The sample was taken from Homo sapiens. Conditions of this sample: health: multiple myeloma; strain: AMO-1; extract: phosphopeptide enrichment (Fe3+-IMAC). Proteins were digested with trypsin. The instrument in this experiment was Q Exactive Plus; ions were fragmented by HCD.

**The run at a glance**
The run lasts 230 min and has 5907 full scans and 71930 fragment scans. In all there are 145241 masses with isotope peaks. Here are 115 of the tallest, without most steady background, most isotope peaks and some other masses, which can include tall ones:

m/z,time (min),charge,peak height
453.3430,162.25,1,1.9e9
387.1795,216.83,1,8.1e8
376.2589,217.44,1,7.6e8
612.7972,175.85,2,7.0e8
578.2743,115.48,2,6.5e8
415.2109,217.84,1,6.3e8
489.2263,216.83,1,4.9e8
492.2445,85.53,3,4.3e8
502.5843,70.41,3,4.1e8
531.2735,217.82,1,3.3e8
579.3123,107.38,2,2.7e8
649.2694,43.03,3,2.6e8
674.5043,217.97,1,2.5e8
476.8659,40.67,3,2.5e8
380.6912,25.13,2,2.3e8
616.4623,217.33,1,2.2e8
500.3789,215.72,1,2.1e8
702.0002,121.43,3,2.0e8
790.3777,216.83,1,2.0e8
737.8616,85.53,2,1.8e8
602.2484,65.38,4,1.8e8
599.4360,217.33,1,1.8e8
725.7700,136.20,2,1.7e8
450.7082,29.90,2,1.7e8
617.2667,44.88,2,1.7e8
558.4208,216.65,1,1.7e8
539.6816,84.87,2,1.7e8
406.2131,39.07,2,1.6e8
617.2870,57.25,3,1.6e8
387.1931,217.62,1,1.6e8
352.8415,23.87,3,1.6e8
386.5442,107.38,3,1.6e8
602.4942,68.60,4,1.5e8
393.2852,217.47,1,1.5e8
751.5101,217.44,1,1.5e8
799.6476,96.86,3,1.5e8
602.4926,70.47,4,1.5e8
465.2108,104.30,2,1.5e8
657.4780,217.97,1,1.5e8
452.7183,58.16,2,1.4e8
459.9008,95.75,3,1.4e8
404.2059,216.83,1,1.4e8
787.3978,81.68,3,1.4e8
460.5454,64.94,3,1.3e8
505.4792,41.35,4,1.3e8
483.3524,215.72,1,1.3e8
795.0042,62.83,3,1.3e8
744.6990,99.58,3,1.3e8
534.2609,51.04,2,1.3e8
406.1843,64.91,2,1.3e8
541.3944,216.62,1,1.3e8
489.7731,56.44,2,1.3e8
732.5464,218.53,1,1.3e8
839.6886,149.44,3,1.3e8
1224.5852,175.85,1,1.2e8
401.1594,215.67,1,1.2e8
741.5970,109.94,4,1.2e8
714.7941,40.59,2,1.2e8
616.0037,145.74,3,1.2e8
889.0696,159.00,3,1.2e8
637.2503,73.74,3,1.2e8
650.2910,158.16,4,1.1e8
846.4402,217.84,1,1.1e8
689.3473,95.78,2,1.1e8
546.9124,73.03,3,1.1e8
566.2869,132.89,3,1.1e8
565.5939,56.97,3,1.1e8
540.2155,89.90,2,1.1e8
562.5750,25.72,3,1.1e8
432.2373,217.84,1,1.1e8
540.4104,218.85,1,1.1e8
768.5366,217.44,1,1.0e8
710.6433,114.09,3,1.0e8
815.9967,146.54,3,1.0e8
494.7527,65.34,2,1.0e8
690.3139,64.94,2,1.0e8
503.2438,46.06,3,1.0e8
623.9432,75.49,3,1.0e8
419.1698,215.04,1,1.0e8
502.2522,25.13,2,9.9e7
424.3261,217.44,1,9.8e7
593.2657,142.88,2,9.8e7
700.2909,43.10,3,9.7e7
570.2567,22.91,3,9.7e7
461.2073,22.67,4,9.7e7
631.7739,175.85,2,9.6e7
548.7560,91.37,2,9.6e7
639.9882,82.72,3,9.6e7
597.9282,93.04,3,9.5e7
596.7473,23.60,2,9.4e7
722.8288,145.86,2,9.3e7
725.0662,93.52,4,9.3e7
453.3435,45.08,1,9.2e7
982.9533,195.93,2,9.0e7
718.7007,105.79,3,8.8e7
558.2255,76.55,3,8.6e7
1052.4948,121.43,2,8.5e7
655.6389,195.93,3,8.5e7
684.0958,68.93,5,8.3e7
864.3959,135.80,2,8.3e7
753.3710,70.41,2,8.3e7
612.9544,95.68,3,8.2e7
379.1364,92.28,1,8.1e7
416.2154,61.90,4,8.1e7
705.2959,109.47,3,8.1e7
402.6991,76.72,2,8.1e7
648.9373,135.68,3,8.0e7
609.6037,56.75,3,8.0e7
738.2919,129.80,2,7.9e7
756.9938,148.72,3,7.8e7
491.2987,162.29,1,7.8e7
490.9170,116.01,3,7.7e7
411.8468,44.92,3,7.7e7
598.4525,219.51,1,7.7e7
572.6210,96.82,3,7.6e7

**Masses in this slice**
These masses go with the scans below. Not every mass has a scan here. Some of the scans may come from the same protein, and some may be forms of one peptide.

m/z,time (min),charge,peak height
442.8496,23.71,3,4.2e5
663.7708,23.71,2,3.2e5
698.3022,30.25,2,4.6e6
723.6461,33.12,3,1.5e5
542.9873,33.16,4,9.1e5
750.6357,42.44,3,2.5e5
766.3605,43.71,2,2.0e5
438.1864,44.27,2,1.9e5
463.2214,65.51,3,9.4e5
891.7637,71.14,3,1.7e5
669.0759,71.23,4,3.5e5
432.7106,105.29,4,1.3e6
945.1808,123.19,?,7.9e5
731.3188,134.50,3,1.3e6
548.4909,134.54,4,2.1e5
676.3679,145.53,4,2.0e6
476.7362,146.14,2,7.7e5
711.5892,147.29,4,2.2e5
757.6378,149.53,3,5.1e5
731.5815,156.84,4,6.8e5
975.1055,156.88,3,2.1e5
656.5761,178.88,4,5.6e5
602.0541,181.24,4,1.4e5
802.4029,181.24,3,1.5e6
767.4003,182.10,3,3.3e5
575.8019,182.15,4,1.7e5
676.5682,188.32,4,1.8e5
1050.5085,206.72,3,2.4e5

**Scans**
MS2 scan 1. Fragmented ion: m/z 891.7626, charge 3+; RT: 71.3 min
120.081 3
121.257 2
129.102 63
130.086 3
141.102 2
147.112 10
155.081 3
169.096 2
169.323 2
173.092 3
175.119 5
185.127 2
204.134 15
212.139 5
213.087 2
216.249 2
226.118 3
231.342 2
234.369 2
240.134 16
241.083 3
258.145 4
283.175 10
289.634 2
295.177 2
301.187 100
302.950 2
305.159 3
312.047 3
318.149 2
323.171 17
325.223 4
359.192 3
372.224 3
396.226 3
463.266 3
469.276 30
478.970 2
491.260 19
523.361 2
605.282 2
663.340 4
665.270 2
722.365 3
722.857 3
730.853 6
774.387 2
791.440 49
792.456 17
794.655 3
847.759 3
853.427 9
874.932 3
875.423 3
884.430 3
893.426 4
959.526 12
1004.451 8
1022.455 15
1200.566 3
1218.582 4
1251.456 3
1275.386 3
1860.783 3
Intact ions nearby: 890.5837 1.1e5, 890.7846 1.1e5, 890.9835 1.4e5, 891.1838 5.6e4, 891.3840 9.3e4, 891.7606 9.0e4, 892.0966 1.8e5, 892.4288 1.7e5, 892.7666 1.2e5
Explained peaks:
129.102 y1-H2O
130.086 y1-NH3
141.102 int. PA-CO
147.112 y1
155.081 int. PG
169.096 int. PA
204.134 y2
226.118 int. PQ
240.134 b2-H2O
258.145 b2
283.175 y3-H2O
301.187 y3
323.171 int. PPQ
325.223 int. PVK
359.192 b3
372.224 y4
396.226 y8 2+
469.276 y5
491.260 int. PAPPQ
774.387 b15 2+
791.440 y8
893.426 b9
959.526 y10
1004.451 b10-H2O
1022.455 b10
1200.566 b12-H2O
1218.582 b12
Best hit: KETTSGTSTEPVKNSS(+79.97)PAPPQPAPGK
Posterior probability: 90%
Not ruled out: KETTSGTSTEPVKNS(+79.97)SPAPPQPAPGK - 5%
The site of the modification is ambiguous.

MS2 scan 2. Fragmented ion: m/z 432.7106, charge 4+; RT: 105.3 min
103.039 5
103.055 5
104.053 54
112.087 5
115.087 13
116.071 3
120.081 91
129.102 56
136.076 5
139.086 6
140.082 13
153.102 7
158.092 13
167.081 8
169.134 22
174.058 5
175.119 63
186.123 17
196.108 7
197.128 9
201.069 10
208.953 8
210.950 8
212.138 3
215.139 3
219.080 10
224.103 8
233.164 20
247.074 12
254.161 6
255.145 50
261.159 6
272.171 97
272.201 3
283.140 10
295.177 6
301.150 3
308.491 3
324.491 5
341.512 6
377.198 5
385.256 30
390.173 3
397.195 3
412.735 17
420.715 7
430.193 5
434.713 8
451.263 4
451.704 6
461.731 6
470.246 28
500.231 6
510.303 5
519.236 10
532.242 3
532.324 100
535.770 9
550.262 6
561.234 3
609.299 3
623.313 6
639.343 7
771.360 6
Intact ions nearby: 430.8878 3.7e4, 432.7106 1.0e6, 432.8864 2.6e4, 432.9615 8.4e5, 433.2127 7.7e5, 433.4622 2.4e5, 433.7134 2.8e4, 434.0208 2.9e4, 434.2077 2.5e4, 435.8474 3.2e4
Explained peaks:
104.053 immonium M
112.087 immonium R-NH3
120.081 immonium F
158.092 y1-NH3
169.134 int. PV-CO
175.119 y1
186.123 int. GK
197.128 int. PV
219.080 a2
233.164 int. FL-CO
247.074 b2
254.161 y2-H2O
255.145 y2-NH3
261.159 int. FL
272.171 y2
301.150 int. DGK
385.256 y3
430.193 int. DGKE
451.704 b9-H3PO4 2+
500.231 b10-H3PO4 2+
532.324 y4
561.234 b5
Best hit: MDGKESKGS(+79.97)PVFLPR
Posterior probability: 60%
Not ruled out: MDGKES(+79.97)KGSPVFLPR - 35%
The site of the modification is ambiguous.

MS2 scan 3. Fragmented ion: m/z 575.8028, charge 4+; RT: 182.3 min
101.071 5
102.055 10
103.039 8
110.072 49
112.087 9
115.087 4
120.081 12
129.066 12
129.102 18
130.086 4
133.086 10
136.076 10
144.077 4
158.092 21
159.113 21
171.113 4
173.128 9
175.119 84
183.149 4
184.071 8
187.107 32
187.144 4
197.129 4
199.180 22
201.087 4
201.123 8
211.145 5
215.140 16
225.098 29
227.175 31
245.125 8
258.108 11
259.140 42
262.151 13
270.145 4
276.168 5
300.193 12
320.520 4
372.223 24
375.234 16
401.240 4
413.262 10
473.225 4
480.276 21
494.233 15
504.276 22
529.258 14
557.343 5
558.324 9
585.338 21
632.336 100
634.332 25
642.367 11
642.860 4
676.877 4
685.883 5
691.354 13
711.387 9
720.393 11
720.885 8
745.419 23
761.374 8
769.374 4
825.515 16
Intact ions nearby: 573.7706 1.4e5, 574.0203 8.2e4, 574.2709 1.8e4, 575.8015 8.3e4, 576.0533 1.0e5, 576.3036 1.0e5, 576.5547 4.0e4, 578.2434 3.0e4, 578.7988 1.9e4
Explained peaks:
101.071 int. GA-CO
102.055 immonium E
110.072 immonium H
112.087 immonium R-NH3
129.066 int. GA
158.092 y1-NH3
171.113 int. LG
173.128 int. SI-CO
175.119 y1
183.149 int. LP-CO
197.129 int. PV
201.087 int. AE
201.123 int. SI
211.145 int. LP
225.098 b2
245.125 y2-NH3
258.108 int. GAE
262.151 y2
375.234 y3
480.276 b9-H3PO4 2+
494.233 b5-H3PO4
504.276 y4
529.258 b9 2+
585.338 b11-H3PO4 2+
632.336 y6
634.332 b11 2+
642.367 b12-H3PO4 2+
685.883 b13-H3PO4 2+
691.354 b12 2+
745.419 y7
769.374 b14-H2O 2+
Best hit: HSSIS(+79.97)PVRLPLNSSLGAELSR
Posterior probability: 70%
Not ruled out: HSS(+79.97)ISPVRLPLNSSLGAELSR - 25%
The site of the modification is ambiguous.

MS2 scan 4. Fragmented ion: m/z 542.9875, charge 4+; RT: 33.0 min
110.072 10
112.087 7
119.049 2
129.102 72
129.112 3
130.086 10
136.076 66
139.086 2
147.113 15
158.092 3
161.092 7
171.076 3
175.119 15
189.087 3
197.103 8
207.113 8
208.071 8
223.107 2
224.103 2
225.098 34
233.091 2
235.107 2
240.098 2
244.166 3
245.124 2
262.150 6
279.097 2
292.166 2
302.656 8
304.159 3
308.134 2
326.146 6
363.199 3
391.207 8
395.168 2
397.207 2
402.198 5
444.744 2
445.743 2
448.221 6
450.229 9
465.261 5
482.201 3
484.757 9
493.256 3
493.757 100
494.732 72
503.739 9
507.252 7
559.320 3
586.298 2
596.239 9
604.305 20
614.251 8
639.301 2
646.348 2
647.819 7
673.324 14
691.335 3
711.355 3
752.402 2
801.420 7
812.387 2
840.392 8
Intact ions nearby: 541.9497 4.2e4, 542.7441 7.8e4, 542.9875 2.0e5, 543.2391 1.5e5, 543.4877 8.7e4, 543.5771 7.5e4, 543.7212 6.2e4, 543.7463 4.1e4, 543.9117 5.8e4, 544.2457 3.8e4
Explained peaks:
110.072 immonium H
112.087 immonium R-NH3
129.112 immonium R
136.076 immonium Y
158.092 y1-NH3
175.119 y1
197.103 a2
225.098 b2
245.124 y2-NH3
262.150 y2
302.656 y6 2+
308.134 b3-H2O
326.146 b3
363.199 y3
395.168 b4-H2O
450.229 y4
465.261 y9-H3PO4 2+
482.201 b5-H2O
507.252 y5
586.298 y6-H2O
596.239 b6-H2O
604.305 y6
614.251 b6
639.301 y11 2+
647.819 y12-H3PO4 2+
673.324 y7-H3PO4
801.420 y8-H3PO4
Best hit: SHTSSNYDSYKKS(+79.97)PGSTSR
Posterior probability: 95%

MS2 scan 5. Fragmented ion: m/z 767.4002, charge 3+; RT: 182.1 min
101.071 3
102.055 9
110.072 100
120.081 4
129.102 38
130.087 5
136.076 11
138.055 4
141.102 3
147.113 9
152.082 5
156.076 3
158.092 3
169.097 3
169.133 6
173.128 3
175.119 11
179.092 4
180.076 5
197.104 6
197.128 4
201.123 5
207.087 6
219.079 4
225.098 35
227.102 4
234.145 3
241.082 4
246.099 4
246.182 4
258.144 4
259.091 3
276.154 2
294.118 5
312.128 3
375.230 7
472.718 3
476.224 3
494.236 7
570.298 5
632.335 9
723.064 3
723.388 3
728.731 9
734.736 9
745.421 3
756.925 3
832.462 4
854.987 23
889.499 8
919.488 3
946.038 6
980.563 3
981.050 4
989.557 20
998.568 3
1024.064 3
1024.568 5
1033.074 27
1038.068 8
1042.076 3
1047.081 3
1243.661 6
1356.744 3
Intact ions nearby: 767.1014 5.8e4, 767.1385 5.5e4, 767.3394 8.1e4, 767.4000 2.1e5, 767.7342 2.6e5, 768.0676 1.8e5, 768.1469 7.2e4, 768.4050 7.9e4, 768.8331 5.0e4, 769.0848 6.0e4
Explained peaks:
102.055 immonium E
110.072 immonium H
158.092 y1-NH3
169.133 int. PV-CO
173.128 int. SI-CO
175.119 y1
197.104 a2
197.128 int. PV
201.123 int. SI
207.087 b2-H2O
225.098 b2
258.144 int. SLG
294.118 b3-H2O
312.128 b3
375.230 y3
472.718 b8 2+
494.236 b5-H3PO4
632.335 y6
734.736 precursor-H3PO4 3+
745.421 y7
756.925 y14 2+
832.462 y8
854.987 y16 2+
889.499 y17-H3PO4 2+
919.488 y9
946.038 y18-H3PO4 2+
989.557 y19-H3PO4 2+
1033.074 y20-H3PO4 2+
1243.661 y12
1356.744 y13
Best hit: HSSIS(+79.97)PVRLPLNSSLGAELSR
Posterior probability: 99%

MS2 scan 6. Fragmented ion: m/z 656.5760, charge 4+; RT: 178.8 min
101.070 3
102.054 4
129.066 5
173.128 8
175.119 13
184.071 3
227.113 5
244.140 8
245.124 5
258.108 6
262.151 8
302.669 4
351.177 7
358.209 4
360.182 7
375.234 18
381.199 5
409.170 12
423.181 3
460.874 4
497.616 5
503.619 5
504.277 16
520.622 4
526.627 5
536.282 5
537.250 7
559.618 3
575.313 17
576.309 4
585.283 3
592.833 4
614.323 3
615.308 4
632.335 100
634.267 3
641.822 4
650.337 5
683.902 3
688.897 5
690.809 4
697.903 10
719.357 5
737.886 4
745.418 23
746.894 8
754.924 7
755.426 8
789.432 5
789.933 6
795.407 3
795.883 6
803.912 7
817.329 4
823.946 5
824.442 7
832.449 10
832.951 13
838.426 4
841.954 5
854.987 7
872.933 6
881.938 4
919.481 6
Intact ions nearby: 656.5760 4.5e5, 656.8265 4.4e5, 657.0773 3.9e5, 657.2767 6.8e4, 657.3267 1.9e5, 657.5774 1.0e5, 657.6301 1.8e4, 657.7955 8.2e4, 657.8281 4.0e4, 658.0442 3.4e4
Against scan 5, this peptide measures about 323.10 Da heavier. Recurring here: that scan's y1, y3, y6, y7, y8, y9 and y16 2+. Moved by the same mass, divided by the ion's charge: that scan's b8 2+ to 634.267 (b10 2+ here).
Explained peaks:
101.070 int. GA-CO
102.054 immonium E
129.066 int. GA
175.119 y1
227.113 b2-NH3
244.140 b2
245.124 y2-NH3
258.108 int. GAE
262.151 y2
358.209 y3-NH3
375.234 y3
381.199 b3
409.170 b7-H3PO4 2+
423.181 b10 3+
460.874 b11 3+
504.277 y4
537.250 b5-H3PO4
575.313 y5
585.283 b10-H3PO4 2+
614.323 y6-H2O
615.308 y6-NH3
632.335 y6
634.267 b10 2+
641.822 b11-H3PO4 2+
650.337 b6-H3PO4
690.809 b11 2+
745.418 y7
746.894 b13-H3PO4 2+
795.883 b13 2+
803.912 b14-H3PO4 2+
817.329 b7-H3PO4
832.449 y8
854.987 y16 2+
919.481 y9
Best hit: SRHS(+79.97)SIS(+79.97)PVRLPLNSSLGAELSR
Posterior probability: 60%
Not ruled out: SRHSS(+79.97)IS(+79.97)PVRLPLNSSLGAELSR - 40%
The site of the modification is ambiguous.

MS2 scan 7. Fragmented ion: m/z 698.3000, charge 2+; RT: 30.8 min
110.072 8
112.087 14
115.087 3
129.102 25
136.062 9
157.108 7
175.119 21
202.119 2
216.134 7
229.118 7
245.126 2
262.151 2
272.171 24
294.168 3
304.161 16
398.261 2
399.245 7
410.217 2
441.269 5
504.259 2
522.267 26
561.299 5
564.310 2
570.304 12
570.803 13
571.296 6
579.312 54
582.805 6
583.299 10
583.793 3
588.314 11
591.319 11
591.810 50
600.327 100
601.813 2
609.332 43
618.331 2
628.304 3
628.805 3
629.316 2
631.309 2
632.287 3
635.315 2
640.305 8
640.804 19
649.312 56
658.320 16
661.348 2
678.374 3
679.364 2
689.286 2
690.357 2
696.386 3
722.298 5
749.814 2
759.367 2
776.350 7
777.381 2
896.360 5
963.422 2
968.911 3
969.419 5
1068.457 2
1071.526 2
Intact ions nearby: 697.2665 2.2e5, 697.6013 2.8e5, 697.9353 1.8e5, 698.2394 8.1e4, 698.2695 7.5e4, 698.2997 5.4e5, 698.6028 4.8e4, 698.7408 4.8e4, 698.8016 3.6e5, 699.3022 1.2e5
Explained peaks:
112.087 immonium R-NH3
157.108 y1-H2O
175.119 y1
245.126 y2-NH3
262.151 y2
441.269 b3
504.259 y4-H2O
522.267 y4
649.312 precursor-H3PO4 2+
689.286 precursor-H2O 2+
690.357 y6-H3PO4
776.350 b6-H3PO4
Best hit: RQRS(+79.97)VS(+79.97)PYSR
Posterior probability: 99%

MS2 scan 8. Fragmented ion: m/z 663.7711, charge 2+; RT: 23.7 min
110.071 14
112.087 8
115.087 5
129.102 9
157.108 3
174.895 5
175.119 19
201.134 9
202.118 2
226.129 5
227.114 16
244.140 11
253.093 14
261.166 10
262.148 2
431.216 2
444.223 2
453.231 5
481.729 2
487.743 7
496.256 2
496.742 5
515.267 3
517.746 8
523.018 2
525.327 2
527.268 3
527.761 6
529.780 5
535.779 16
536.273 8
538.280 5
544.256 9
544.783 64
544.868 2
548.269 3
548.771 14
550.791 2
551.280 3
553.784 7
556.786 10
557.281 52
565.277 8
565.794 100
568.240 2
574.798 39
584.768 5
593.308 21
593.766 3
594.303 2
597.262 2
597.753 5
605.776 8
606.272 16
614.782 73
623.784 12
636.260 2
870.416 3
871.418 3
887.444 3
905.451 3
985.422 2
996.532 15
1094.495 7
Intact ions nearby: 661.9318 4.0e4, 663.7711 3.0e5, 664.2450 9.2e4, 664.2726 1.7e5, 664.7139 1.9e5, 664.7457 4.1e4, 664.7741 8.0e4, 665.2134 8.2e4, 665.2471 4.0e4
Explained peaks:
112.087 immonium R-NH3
157.108 y1-H2O
175.119 y1
226.129 b2-H2O
227.114 b2-NH3
244.140 b2
262.148 y2
496.256 y4
593.308 y5
614.782 precursor-H3PO4 2+
636.260 b5-H3PO4
985.422 y8-H3PO4
Best hit: SRS(+79.97)RS(+79.97)PAYSR
Posterior probability: 65%
Not ruled out: S(+79.97)RSRS(+79.97)PAYSR - 25%
The site of the modification is ambiguous.

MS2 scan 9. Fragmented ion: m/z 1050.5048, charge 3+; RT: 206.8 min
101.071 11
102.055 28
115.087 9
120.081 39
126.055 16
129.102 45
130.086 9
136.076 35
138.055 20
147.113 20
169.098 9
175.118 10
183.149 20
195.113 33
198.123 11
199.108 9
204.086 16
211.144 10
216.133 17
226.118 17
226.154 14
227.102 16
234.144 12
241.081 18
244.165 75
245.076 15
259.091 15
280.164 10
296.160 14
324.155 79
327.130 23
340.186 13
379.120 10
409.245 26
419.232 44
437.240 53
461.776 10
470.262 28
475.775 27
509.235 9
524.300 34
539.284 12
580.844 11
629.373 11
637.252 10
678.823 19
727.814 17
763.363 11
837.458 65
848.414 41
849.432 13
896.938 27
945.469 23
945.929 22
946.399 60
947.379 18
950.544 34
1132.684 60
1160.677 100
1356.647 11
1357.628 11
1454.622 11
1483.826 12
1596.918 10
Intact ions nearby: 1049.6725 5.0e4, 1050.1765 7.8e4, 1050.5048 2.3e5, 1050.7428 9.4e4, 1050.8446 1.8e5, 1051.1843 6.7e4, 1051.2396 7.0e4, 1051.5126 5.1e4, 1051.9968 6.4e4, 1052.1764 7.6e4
Explained peaks:
102.055 immonium E
129.102 y1-H2O
130.086 y1-NH3
147.113 y1
183.149 int. LP-CO
195.113 int. PP
199.108 int. PE-CO
211.144 int. LP
226.154 y2-H2O
227.102 int. PE
244.165 y2
324.155 int. PPE
327.130 int. PGGD
340.186 int. PEL
419.232 b7 2+
437.240 int. LPPE
470.262 y4
475.775 b8 2+
524.300 b9 2+
539.284 y5-H3PO4
580.844 b10 2+
629.373 b11 2+
637.252 y5
727.814 y14-H3PO4 2+
837.458 b7
848.414 y8-H3PO4
945.929 y18-H3PO4 2+
946.399 y8
950.544 b8
1132.684 a10
1160.677 b10
1454.622 y14-H3PO4
1483.826 b13
1596.918 b14
Best hit: TRHLLTDLPLPPELPGGDLS(+79.97)PPDS(+79.97)PEPK at M+1
Posterior probability: 90%

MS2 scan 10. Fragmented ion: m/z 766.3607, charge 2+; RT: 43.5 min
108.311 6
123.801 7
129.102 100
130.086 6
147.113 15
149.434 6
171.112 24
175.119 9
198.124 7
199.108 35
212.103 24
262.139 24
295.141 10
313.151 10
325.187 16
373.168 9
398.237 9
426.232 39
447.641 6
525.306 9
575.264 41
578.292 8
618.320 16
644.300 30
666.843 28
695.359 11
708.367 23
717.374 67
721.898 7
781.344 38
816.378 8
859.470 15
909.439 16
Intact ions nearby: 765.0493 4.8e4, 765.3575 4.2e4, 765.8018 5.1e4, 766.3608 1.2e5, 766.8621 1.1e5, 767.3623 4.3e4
Explained peaks:
129.102 y1-H2O
130.086 y1-NH3
147.113 y1
171.112 a2
199.108 b2
212.103 int. PN
262.139 y2
295.141 b3-H2O
313.151 b3
325.187 int. PNL
373.168 y3-H2O
398.237 a4
426.232 b4
525.306 b5
575.264 y5
618.320 y11-H3PO4 2+
644.300 y6-H3PO4
666.843 y12-H3PO4 2+
717.374 precursor-H3PO4 2+
781.344 y7-H3PO4
859.470 b8-H3PO4
909.439 y8-H3PO4
Best hit: TPNLVKHS(+79.97)PSEDK
Posterior probability: 99%

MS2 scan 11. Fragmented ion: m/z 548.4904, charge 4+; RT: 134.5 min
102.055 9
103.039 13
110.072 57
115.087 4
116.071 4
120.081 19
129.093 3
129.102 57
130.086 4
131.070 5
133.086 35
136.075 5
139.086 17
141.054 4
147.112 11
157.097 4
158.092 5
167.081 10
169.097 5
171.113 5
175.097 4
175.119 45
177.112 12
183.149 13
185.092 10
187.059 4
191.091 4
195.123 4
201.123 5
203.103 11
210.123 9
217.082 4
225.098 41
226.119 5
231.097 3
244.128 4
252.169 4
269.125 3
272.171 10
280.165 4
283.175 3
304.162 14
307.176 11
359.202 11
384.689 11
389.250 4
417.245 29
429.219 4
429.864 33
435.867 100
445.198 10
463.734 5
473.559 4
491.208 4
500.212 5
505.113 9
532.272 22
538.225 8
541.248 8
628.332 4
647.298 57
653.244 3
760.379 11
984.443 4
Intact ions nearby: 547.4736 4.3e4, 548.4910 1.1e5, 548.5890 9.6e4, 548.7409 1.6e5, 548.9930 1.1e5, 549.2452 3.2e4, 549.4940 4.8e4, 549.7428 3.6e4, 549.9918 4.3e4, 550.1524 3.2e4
Explained peaks:
102.055 immonium E
110.072 immonium H
158.092 y1-NH3
175.119 y1
225.098 b2
304.162 y2
417.245 y3
429.219 y7 2+
463.734 y8-H3PO4 2+
491.208 b9-H2O 2+
500.212 b9 2+
532.272 y4
538.225 b5
647.298 y5
760.379 y6
Best hit: HSPSEDKMSPAS(+79.97)PIDDIER
Posterior probability: 65%
Not ruled out: HSPSEDKMS(+79.97)PASPIDDIER - 35%
The site of the modification is ambiguous.

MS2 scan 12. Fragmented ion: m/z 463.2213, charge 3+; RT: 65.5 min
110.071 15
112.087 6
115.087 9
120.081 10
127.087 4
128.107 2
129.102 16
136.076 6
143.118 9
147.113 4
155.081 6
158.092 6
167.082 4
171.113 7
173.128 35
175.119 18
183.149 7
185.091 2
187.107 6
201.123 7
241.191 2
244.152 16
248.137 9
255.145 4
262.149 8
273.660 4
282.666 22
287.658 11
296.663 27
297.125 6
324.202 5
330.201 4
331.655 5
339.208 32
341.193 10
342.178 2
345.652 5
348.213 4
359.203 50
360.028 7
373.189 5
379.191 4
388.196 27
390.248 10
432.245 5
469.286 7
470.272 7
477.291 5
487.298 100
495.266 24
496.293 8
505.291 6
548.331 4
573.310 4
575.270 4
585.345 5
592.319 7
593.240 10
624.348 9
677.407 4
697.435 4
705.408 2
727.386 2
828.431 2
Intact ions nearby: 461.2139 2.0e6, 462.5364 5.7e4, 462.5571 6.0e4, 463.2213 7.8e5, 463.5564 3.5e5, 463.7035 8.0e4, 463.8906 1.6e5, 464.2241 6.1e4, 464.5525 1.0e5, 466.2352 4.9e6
Explained peaks:
112.087 immonium R-NH3
129.102 y1-H2O
147.113 y1
244.152 y4 2+
297.125 b5-H3PO4 2+
341.193 int. PSR
345.652 b6-H3PO4 2+
390.248 y3
469.286 y4-H2O
470.272 y4-NH3
487.298 y4
593.240 b5-H3PO4
697.435 y6
Best hit: S(+79.97)LSRS(+79.97)PLPSRK
Posterior probability: 55%
Not ruled out: SLS(+79.97)RS(+79.97)PLPSRK - 35%; S(+79.97)LS(+79.97)RSPLPSRK - 10%
The site of the modification is ambiguous.

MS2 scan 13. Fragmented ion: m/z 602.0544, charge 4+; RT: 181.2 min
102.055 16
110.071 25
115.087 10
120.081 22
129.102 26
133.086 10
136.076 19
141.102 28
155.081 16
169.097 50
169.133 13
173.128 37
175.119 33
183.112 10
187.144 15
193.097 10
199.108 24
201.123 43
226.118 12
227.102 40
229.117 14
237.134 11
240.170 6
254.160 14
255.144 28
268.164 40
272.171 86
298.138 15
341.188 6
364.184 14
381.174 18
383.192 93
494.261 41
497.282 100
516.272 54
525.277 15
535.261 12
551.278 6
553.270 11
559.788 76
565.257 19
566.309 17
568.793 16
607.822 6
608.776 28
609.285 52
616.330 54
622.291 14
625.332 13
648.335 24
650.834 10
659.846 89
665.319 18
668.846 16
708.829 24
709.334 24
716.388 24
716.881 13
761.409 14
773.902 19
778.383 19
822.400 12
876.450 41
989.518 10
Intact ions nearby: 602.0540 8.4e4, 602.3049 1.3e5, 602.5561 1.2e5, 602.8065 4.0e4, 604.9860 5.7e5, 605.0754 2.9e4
Explained peaks:
102.055 immonium E
141.102 a2
155.081 int. PG
169.097 b2
173.128 int. LS-CO
175.119 y1
183.112 int. LS-H2O
199.108 int. PE-CO
201.123 int. LS
226.118 int. PQ
227.102 int. PE
229.117 int. LD
240.170 a3
254.160 y2-H2O
255.144 y2-NH3
268.164 b3
272.171 y2
381.174 int. PEPG
383.192 int. PGLD
494.261 b5
497.282 y4
516.272 y9-H3PO4 2+
535.261 y19 4+
559.788 y10-H3PO4 2+
565.257 y9 2+
566.309 y5-H3PO4
608.776 y10 2+
609.285 int. PEPGLD
616.330 y11-H3PO4 2+
648.335 b7
659.846 y12-H3PO4 2+
665.319 y11 2+
708.829 y12 2+
709.334 y12 2+ M+1
716.388 y13-H3PO4 2+
761.409 b8
773.902 y14-H3PO4 2+
778.383 y7-H3PO4
876.450 b9
989.518 b10
Best hit: APVPEPGLDLSLSPRPDS(+79.97)PQPR
Posterior probability: 98%

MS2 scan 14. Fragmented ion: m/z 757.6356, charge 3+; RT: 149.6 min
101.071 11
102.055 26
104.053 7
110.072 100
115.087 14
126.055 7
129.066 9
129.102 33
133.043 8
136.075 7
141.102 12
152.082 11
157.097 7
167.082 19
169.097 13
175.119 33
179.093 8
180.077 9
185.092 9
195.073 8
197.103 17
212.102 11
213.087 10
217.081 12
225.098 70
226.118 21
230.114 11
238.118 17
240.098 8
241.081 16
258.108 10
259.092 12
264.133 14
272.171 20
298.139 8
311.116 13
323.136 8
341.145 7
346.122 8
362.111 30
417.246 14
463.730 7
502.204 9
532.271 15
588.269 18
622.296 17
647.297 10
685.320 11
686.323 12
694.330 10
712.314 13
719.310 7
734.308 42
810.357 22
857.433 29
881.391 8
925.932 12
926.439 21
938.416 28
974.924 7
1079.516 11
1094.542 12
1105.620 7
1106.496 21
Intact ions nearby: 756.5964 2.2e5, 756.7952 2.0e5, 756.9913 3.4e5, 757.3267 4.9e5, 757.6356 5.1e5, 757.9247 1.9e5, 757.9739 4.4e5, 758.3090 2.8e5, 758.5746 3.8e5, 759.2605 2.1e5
Explained peaks:
102.055 immonium E
104.053 immonium M
110.072 immonium H
175.119 y1
197.103 a2
225.098 b2
417.246 y3
463.730 y8-H3PO4 2+
532.271 y4
647.297 y5
857.433 y7
974.924 y17-H3PO4 2+
1094.542 y10-H3PO4
Best hit: HSPSEDKMS(+79.97)PAS(+79.97)PIDDIER
Posterior probability: 85%
Not ruled out: none of these - 15%

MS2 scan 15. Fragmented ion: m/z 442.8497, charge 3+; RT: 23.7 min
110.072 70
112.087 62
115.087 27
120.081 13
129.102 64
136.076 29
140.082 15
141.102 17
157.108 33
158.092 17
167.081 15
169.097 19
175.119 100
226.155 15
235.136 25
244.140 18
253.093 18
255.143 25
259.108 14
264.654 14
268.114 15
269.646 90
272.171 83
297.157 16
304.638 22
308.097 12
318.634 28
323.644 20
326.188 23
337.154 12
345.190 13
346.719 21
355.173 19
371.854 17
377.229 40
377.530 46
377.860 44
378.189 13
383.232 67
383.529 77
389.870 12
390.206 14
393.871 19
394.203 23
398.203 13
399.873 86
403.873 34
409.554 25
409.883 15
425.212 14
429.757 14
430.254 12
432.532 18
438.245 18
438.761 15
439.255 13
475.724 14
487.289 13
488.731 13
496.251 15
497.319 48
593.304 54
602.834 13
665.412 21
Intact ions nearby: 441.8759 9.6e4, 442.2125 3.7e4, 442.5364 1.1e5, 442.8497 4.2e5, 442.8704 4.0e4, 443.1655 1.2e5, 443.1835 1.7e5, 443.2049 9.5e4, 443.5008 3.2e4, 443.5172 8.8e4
Explained peaks:
112.087 immonium R-NH3
136.076 immonium Y
157.108 y1-H2O
158.092 y1-NH3
175.119 y1
235.136 b4-H3PO4 2+
244.140 b2
297.157 y5 2+
318.634 b5-H3PO4 2+
425.212 y3
496.251 y4
593.304 y5
Best hit: SRS(+79.97)RS(+79.97)PAYSR
Posterior probability: 80%
Not ruled out: S(+79.97)RSRS(+79.97)PAYSR - 15%
The site of the modification is ambiguous.

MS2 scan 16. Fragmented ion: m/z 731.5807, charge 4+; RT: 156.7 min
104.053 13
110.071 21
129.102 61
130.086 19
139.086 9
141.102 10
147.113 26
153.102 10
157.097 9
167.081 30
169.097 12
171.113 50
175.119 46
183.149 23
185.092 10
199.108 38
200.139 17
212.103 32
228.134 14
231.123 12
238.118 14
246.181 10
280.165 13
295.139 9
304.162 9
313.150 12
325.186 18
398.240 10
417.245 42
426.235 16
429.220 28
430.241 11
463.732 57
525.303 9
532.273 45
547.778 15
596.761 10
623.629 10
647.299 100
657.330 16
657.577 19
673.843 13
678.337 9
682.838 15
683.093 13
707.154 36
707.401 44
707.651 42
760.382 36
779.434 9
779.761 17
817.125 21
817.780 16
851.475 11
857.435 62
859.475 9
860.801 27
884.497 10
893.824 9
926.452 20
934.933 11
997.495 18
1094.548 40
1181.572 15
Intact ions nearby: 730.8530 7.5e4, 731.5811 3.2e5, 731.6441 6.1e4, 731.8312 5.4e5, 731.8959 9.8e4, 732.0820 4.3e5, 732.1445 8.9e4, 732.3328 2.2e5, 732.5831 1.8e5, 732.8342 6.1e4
Against scan 14, this peptide measures about 652.41 Da heavier. The peaks in common include scan 14's y1, y3, y4, y5 and y7.
Explained peaks:
104.053 immonium M
110.071 immonium H
141.102 int. PA-CO
157.097 int. PS-CO
167.081 int. PS-H2O
169.097 int. PA
171.113 a2
175.119 y1
185.092 int. PS
199.108 b2
200.139 int. NL-CO
212.103 int. PN
228.134 int. NL
295.139 b3-H2O
304.162 y2
313.150 b3
325.186 int. PNL
398.240 a4
417.245 y3
426.235 b4
429.220 y7 2+
430.241 b8-H3PO4 2+
463.732 y8-H3PO4 2+
525.303 b5
532.273 y4
547.778 y10-H3PO4 2+
596.761 y10 2+
647.299 y5
760.382 y6
857.435 y7
859.475 b8-H3PO4
926.452 y8-H3PO4
934.933 y17-H3PO4 2+
997.495 y9-H3PO4
1094.548 y10-H3PO4
1181.572 y11-H3PO4
Best hit: TPNLVKHS(+79.97)PSEDKMSPAS(+79.97)PIDDIER
Posterior probability: 95%

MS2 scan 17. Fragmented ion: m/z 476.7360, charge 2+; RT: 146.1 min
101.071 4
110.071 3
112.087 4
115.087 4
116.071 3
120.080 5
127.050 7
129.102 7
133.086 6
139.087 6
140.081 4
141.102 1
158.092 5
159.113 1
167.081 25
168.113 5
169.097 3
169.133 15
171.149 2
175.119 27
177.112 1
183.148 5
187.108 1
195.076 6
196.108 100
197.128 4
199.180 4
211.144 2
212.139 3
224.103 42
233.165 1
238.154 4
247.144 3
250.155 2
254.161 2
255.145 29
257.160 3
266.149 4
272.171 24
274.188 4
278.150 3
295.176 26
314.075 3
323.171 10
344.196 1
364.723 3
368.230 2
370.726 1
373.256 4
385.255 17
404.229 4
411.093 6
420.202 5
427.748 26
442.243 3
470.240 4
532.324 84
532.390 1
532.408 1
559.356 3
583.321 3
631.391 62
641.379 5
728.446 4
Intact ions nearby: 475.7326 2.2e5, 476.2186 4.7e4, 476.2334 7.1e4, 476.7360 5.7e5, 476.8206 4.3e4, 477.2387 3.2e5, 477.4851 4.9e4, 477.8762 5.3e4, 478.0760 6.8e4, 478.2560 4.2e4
Explained peaks:
112.087 immonium R-NH3
120.080 immonium F
127.050 b2-H3PO4
158.092 y1-NH3
169.133 int. PV-CO
175.119 y1
183.148 int. LP-CO
197.128 int. PV
211.144 int. LP
224.103 b3-H3PO4
247.144 int. VF
254.161 y2-H2O
255.145 y2-NH3
272.171 y2
323.171 b4-H3PO4
344.196 int. PVF
364.723 y6 2+
368.230 y3-NH3
385.255 y3
427.748 precursor-H3PO4 2+
470.240 b5-H3PO4
532.324 y4
583.321 b6-H3PO4
631.391 y5
728.446 y6
Best hit: GS(+79.97)PVFLPR
Posterior probability: 99%

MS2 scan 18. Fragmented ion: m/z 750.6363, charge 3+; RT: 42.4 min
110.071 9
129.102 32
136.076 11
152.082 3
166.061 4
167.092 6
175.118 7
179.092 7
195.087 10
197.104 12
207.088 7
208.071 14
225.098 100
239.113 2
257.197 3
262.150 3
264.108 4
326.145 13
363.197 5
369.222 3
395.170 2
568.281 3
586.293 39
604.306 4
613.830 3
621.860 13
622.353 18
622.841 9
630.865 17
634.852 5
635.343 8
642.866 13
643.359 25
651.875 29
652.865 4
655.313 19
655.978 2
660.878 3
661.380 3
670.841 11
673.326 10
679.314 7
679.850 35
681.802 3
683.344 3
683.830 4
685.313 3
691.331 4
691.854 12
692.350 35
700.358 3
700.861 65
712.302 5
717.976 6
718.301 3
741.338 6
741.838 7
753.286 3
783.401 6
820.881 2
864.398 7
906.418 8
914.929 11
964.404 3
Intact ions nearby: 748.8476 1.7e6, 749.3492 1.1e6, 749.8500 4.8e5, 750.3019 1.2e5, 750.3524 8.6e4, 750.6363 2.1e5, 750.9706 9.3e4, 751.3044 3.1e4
Explained peaks:
110.071 immonium H
136.076 immonium Y
175.118 y1
197.104 a2
207.088 b2-H2O
225.098 b2
262.150 y2
326.145 b3
363.197 y3
395.170 b4-H3PO4
586.293 y6-H2O
604.306 y6
673.326 y7-H3PO4
753.286 y7-H2O
Best hit: SHTS(+79.97)SNYDSYKKS(+79.97)PGSTSR at M+1
Posterior probability: 30%
Not ruled out: SHTS(+79.97)SNYDSYKKSPGS(+79.97)TSR at M+1 - 10%; SHTSSNY(+79.97)DSYKKS(+79.97)PGSTSR at M+1 - 10%; SHTSSNYDSY(+79.97)KKS(+79.97)PGSTSR at M+1 - 5%; none of these - 45%
The site of the modification is ambiguous.

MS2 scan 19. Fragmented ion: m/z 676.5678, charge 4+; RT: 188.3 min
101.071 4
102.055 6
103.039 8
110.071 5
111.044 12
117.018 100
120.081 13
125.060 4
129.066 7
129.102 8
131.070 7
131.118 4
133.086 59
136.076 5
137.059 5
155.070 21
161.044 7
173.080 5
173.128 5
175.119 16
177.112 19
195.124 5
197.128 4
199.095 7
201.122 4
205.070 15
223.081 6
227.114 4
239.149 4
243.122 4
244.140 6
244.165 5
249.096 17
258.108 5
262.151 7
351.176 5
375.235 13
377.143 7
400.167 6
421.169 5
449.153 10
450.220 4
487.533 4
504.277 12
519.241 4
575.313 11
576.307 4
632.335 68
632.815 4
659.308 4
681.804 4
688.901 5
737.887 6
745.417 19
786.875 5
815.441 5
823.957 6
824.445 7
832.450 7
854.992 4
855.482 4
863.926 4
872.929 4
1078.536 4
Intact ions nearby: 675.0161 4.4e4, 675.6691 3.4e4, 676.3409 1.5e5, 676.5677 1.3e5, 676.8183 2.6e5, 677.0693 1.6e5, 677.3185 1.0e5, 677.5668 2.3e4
Relative to scan 5, this peptide measures about 403.06 Da heavier. Shared peaks include scan 5's y1, y3, y6, y7, y8 and y16 2+.
Explained peaks:
102.055 immonium E
110.071 immonium H
175.119 y1
227.114 b2-NH3
244.140 b2
258.108 int. GAE
262.151 y2
375.235 y3
449.153 b7-H3PO4 2+
450.220 b4-H3PO4
487.533 b11 3+
504.277 y4
575.313 y5
632.335 y6
681.804 b11-H3PO4 2+
745.417 y7
786.875 b13-H3PO4 2+
832.450 y8
854.992 y16 2+
1078.536 y19 2+
Best hit: SRHS(+79.97)S(+79.97)IS(+79.97)PVRLPLNSSLGAELSR
Posterior probability: 75%
Not ruled out: S(+79.97)RHSS(+79.97)IS(+79.97)PVRLPLNSSLGAELSR - 15%
The site of the modification is ambiguous.

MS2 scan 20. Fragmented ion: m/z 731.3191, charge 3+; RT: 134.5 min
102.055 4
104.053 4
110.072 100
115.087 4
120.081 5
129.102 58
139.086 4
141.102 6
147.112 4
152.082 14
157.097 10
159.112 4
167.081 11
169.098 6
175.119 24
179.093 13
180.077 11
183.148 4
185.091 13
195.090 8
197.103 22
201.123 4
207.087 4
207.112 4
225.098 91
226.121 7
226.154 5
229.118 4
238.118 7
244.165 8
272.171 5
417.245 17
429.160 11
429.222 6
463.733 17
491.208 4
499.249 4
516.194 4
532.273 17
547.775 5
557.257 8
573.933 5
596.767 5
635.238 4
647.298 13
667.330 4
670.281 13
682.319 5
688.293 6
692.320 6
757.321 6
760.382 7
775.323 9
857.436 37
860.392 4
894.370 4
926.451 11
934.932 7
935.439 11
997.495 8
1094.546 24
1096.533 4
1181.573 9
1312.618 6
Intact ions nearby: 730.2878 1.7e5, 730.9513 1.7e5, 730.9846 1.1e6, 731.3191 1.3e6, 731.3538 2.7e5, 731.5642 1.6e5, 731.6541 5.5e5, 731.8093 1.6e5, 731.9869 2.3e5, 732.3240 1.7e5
Explained peaks:
102.055 immonium E
104.053 immonium M
110.072 immonium H
141.102 int. PA-CO
157.097 int. SP-CO
167.081 int. SP-H2O
169.098 int. PA
175.119 y1
185.091 int. SP
197.103 a2
201.123 int. ID-CO
207.087 b2-H2O
225.098 b2
229.118 int. ID
417.245 y3
429.160 int. PSED
429.222 y7 2+
463.733 y8-H3PO4 2+
491.208 b9-H2O 2+
499.249 y9-H3PO4 2+
532.273 y4
547.775 y10-H3PO4 2+
557.257 int. PSEDK
596.767 y10 2+
635.238 b6-H2O
647.298 y5
688.293 int. PSEDKM
760.382 y6
857.436 y7
894.370 b8-H2O
926.451 y8-H3PO4
934.932 y17-H3PO4 2+
935.439 y17-H3PO4 2+ M+1
997.495 y9-H3PO4
1094.546 y10-H3PO4
1181.573 y11-H3PO4
1312.618 y12-H3PO4
Best hit: HSPSEDKMSPAS(+79.97)PIDDIER at M+1
Posterior probability: 99%

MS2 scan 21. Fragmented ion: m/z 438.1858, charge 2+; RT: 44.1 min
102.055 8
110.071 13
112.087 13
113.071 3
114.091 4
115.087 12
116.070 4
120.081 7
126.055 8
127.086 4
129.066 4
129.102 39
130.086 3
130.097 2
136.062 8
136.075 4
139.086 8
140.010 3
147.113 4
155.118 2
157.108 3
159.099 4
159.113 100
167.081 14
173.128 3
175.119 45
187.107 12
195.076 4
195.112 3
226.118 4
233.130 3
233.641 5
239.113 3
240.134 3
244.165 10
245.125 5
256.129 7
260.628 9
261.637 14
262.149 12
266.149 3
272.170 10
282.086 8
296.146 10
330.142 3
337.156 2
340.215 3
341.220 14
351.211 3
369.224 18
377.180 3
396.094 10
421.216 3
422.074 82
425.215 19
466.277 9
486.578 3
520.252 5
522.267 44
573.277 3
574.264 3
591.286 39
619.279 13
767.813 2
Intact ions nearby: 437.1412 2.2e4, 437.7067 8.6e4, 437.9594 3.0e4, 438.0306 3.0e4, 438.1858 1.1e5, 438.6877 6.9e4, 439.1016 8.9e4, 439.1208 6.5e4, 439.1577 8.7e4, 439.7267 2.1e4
Compared with scan 7, the neutral mass is about 520.23 Da lighter. The peaks in common include scan 7's y1, y2 and y4.
Explained peaks:
112.087 immonium R-NH3
136.075 immonium Y
157.108 y1-H2O
159.113 a2
175.119 y1
187.107 b2
245.125 y2-NH3
256.129 b3-H3PO4
261.637 y4 2+
262.149 y2
296.146 y5-H3PO4 2+
425.215 y3
522.267 y4
591.286 y5-H3PO4
Best hit: SVS(+79.97)PYSR
Posterior probability: 99%

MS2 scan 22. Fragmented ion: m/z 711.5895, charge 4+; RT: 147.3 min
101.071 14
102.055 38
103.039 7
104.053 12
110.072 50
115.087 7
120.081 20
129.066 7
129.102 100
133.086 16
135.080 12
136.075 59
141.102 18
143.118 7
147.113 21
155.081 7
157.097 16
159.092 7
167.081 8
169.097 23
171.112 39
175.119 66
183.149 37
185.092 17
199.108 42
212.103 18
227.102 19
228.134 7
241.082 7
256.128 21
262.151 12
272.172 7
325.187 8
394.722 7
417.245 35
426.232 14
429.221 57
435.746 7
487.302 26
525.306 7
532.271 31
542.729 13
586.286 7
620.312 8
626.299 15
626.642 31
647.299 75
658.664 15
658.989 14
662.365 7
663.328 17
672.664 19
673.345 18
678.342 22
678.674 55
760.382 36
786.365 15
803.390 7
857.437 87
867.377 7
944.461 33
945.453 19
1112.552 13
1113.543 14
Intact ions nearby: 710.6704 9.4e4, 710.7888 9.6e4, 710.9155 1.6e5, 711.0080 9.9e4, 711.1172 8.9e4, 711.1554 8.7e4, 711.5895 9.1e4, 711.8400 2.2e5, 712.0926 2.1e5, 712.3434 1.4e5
Compared with scan 16, this peptide measures about 79.96 Da lighter. The peaks in common include scan 16's b5, y1, y3, y4, y5, y6, y7 and y7 2+.
Explained peaks:
102.055 immonium E
104.053 immonium M
110.072 immonium H
141.102 int. PA-CO
157.097 int. PS-CO
167.081 int. PS-H2O
169.097 int. PA
171.112 a2
175.119 y1
185.092 int. PS
199.108 b2
212.103 int. PN
228.134 int. NL
256.128 int. SPA
325.187 int. PNL
417.245 y3
426.232 b4
429.221 y7 2+
525.306 b5
532.271 y4
647.299 y5
760.382 y6
857.437 y7
944.461 y8
1112.552 y10
Best hit: TPNLVKHS(+79.97)PSEDKMSPASPIDDIER
Posterior probability: 55%
Not ruled out: TPNLVKHSPSEDKMS(+79.97)PASPIDDIER - 25%; TPNLVKHSPS(+79.97)EDKMSPASPIDDIER - 10%
The site of the modification is ambiguous.

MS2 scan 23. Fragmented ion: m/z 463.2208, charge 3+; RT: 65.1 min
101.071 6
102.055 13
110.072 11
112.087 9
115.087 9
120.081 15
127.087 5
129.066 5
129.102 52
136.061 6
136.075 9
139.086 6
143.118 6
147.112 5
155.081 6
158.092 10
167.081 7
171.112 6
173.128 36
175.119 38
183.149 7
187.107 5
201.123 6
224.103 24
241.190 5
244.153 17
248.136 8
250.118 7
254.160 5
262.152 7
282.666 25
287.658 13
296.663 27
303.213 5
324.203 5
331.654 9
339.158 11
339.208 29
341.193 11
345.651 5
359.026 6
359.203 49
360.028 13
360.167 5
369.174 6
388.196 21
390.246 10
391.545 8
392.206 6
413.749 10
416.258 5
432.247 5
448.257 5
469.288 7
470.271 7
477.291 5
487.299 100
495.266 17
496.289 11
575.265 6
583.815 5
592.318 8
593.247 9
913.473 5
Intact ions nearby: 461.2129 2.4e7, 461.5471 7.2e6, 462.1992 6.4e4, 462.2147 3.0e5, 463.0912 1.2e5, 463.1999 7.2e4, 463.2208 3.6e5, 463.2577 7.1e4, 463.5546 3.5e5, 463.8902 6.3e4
Explained peaks:
112.087 immonium R-NH3
129.102 y1-H2O
147.112 y1
173.128 a2
201.123 b2
244.153 y4 2+
303.213 y2
341.193 int. PSR
345.651 b6-H3PO4 2+
390.246 y3
469.288 y4-H2O
470.271 y4-NH3
487.299 y4
593.247 b5-H3PO4
Best hit: SLS(+79.97)RS(+79.97)PLPSRK
Posterior probability: 65%
Not ruled out: S(+79.97)LSRS(+79.97)PLPSRK - 25%; S(+79.97)LS(+79.97)RSPLPSRK - 10%
The site of the modification is ambiguous.

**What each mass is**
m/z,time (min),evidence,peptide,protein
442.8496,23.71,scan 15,SRS(+79.97)RS(+79.97)PAYSR (site uncertain),CDK12
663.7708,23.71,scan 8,SRS(+79.97)RS(+79.97)PAYSR (site uncertain),CDK12
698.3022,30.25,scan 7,RQRS(+79.97)VS(+79.97)PYSR,CDK12
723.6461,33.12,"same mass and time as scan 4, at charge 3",SHTSSNYDSYKKS(+79.97)PGSTSR,CDK12
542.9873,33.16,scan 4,SHTSSNYDSYKKS(+79.97)PGSTSR,CDK12
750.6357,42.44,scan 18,SHTS(+79.97)SNYDSYKKS(+79.97)PGSTSR at M+1 (only a guess),"CDK12, if the peptide is right"
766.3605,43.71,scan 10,TPNLVKHS(+79.97)PSEDK,EAF2
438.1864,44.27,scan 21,SVS(+79.97)PYSR,CDK12
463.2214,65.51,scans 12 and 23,SLS(+79.97)RS(+79.97)PLPSRK (site uncertain),CDK12
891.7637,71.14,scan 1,KETTSGTSTEPVKNSS(+79.97)PAPPQPAPGK (site uncertain),CDK12
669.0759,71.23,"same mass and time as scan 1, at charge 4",KETTSGTSTEPVKNSS(+79.97)PAPPQPAPGK (site uncertain),CDK12
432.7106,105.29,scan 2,MDGKESKGS(+79.97)PVFLPR (site uncertain),CDK12
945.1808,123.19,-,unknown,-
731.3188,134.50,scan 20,HSPSEDKMSPAS(+79.97)PIDDIER at M+1,EAF2
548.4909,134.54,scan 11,HSPSEDKMSPAS(+79.97)PIDDIER (site uncertain),EAF2
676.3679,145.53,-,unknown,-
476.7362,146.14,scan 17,GS(+79.97)PVFLPR,CDK12
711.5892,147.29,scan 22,TPNLVKHS(+79.97)PSEDKMSPASPIDDIER (site uncertain),EAF2
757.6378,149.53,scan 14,HSPSEDKMS(+79.97)PAS(+79.97)PIDDIER,EAF2
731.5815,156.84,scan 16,TPNLVKHS(+79.97)PSEDKMSPAS(+79.97)PIDDIER,EAF2
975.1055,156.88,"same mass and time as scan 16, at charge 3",TPNLVKHS(+79.97)PSEDKMSPAS(+79.97)PIDDIER,EAF2
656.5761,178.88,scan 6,SRHS(+79.97)SIS(+79.97)PVRLPLNSSLGAELSR (site uncertain),CDK12
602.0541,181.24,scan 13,APVPEPGLDLSLSPRPDS(+79.97)PQPR,PPP1R35
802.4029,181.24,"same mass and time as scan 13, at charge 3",APVPEPGLDLSLSPRPDS(+79.97)PQPR,PPP1R35
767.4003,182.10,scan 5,HSSIS(+79.97)PVRLPLNSSLGAELSR,CDK12
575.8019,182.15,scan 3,HSSIS(+79.97)PVRLPLNSSLGAELSR (site uncertain),CDK12
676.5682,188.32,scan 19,SRHS(+79.97)S(+79.97)IS(+79.97)PVRLPLNSSLGAELSR (site uncertain),CDK12
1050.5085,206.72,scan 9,TRHLLTDLPLPPELPGGDLS(+79.97)PPDS(+79.97)PEPK at M+1,CDK12

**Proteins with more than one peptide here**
- Scans 1, 2, 3, 4, 5, 6, 7, 8, 9, 12, 15, 17, 19, 21 and 23: 11 peptides of Cyclin-dependent kinase 12 (CDK12, Q9NYV4). These scans cover residues 253-271, 298-307, 341-351, 355-364, 379-401, 415-429, 662-689 and 1068-1093 of its 1490 residues. Scan 18 may belong here too.
- Scans 10, 11, 14, 16, 20 and 22: 3 peptides of ELL-associated factor 2 (EAF2, Q96CJ1). These scans cover residues 137-161 of its 260 residues.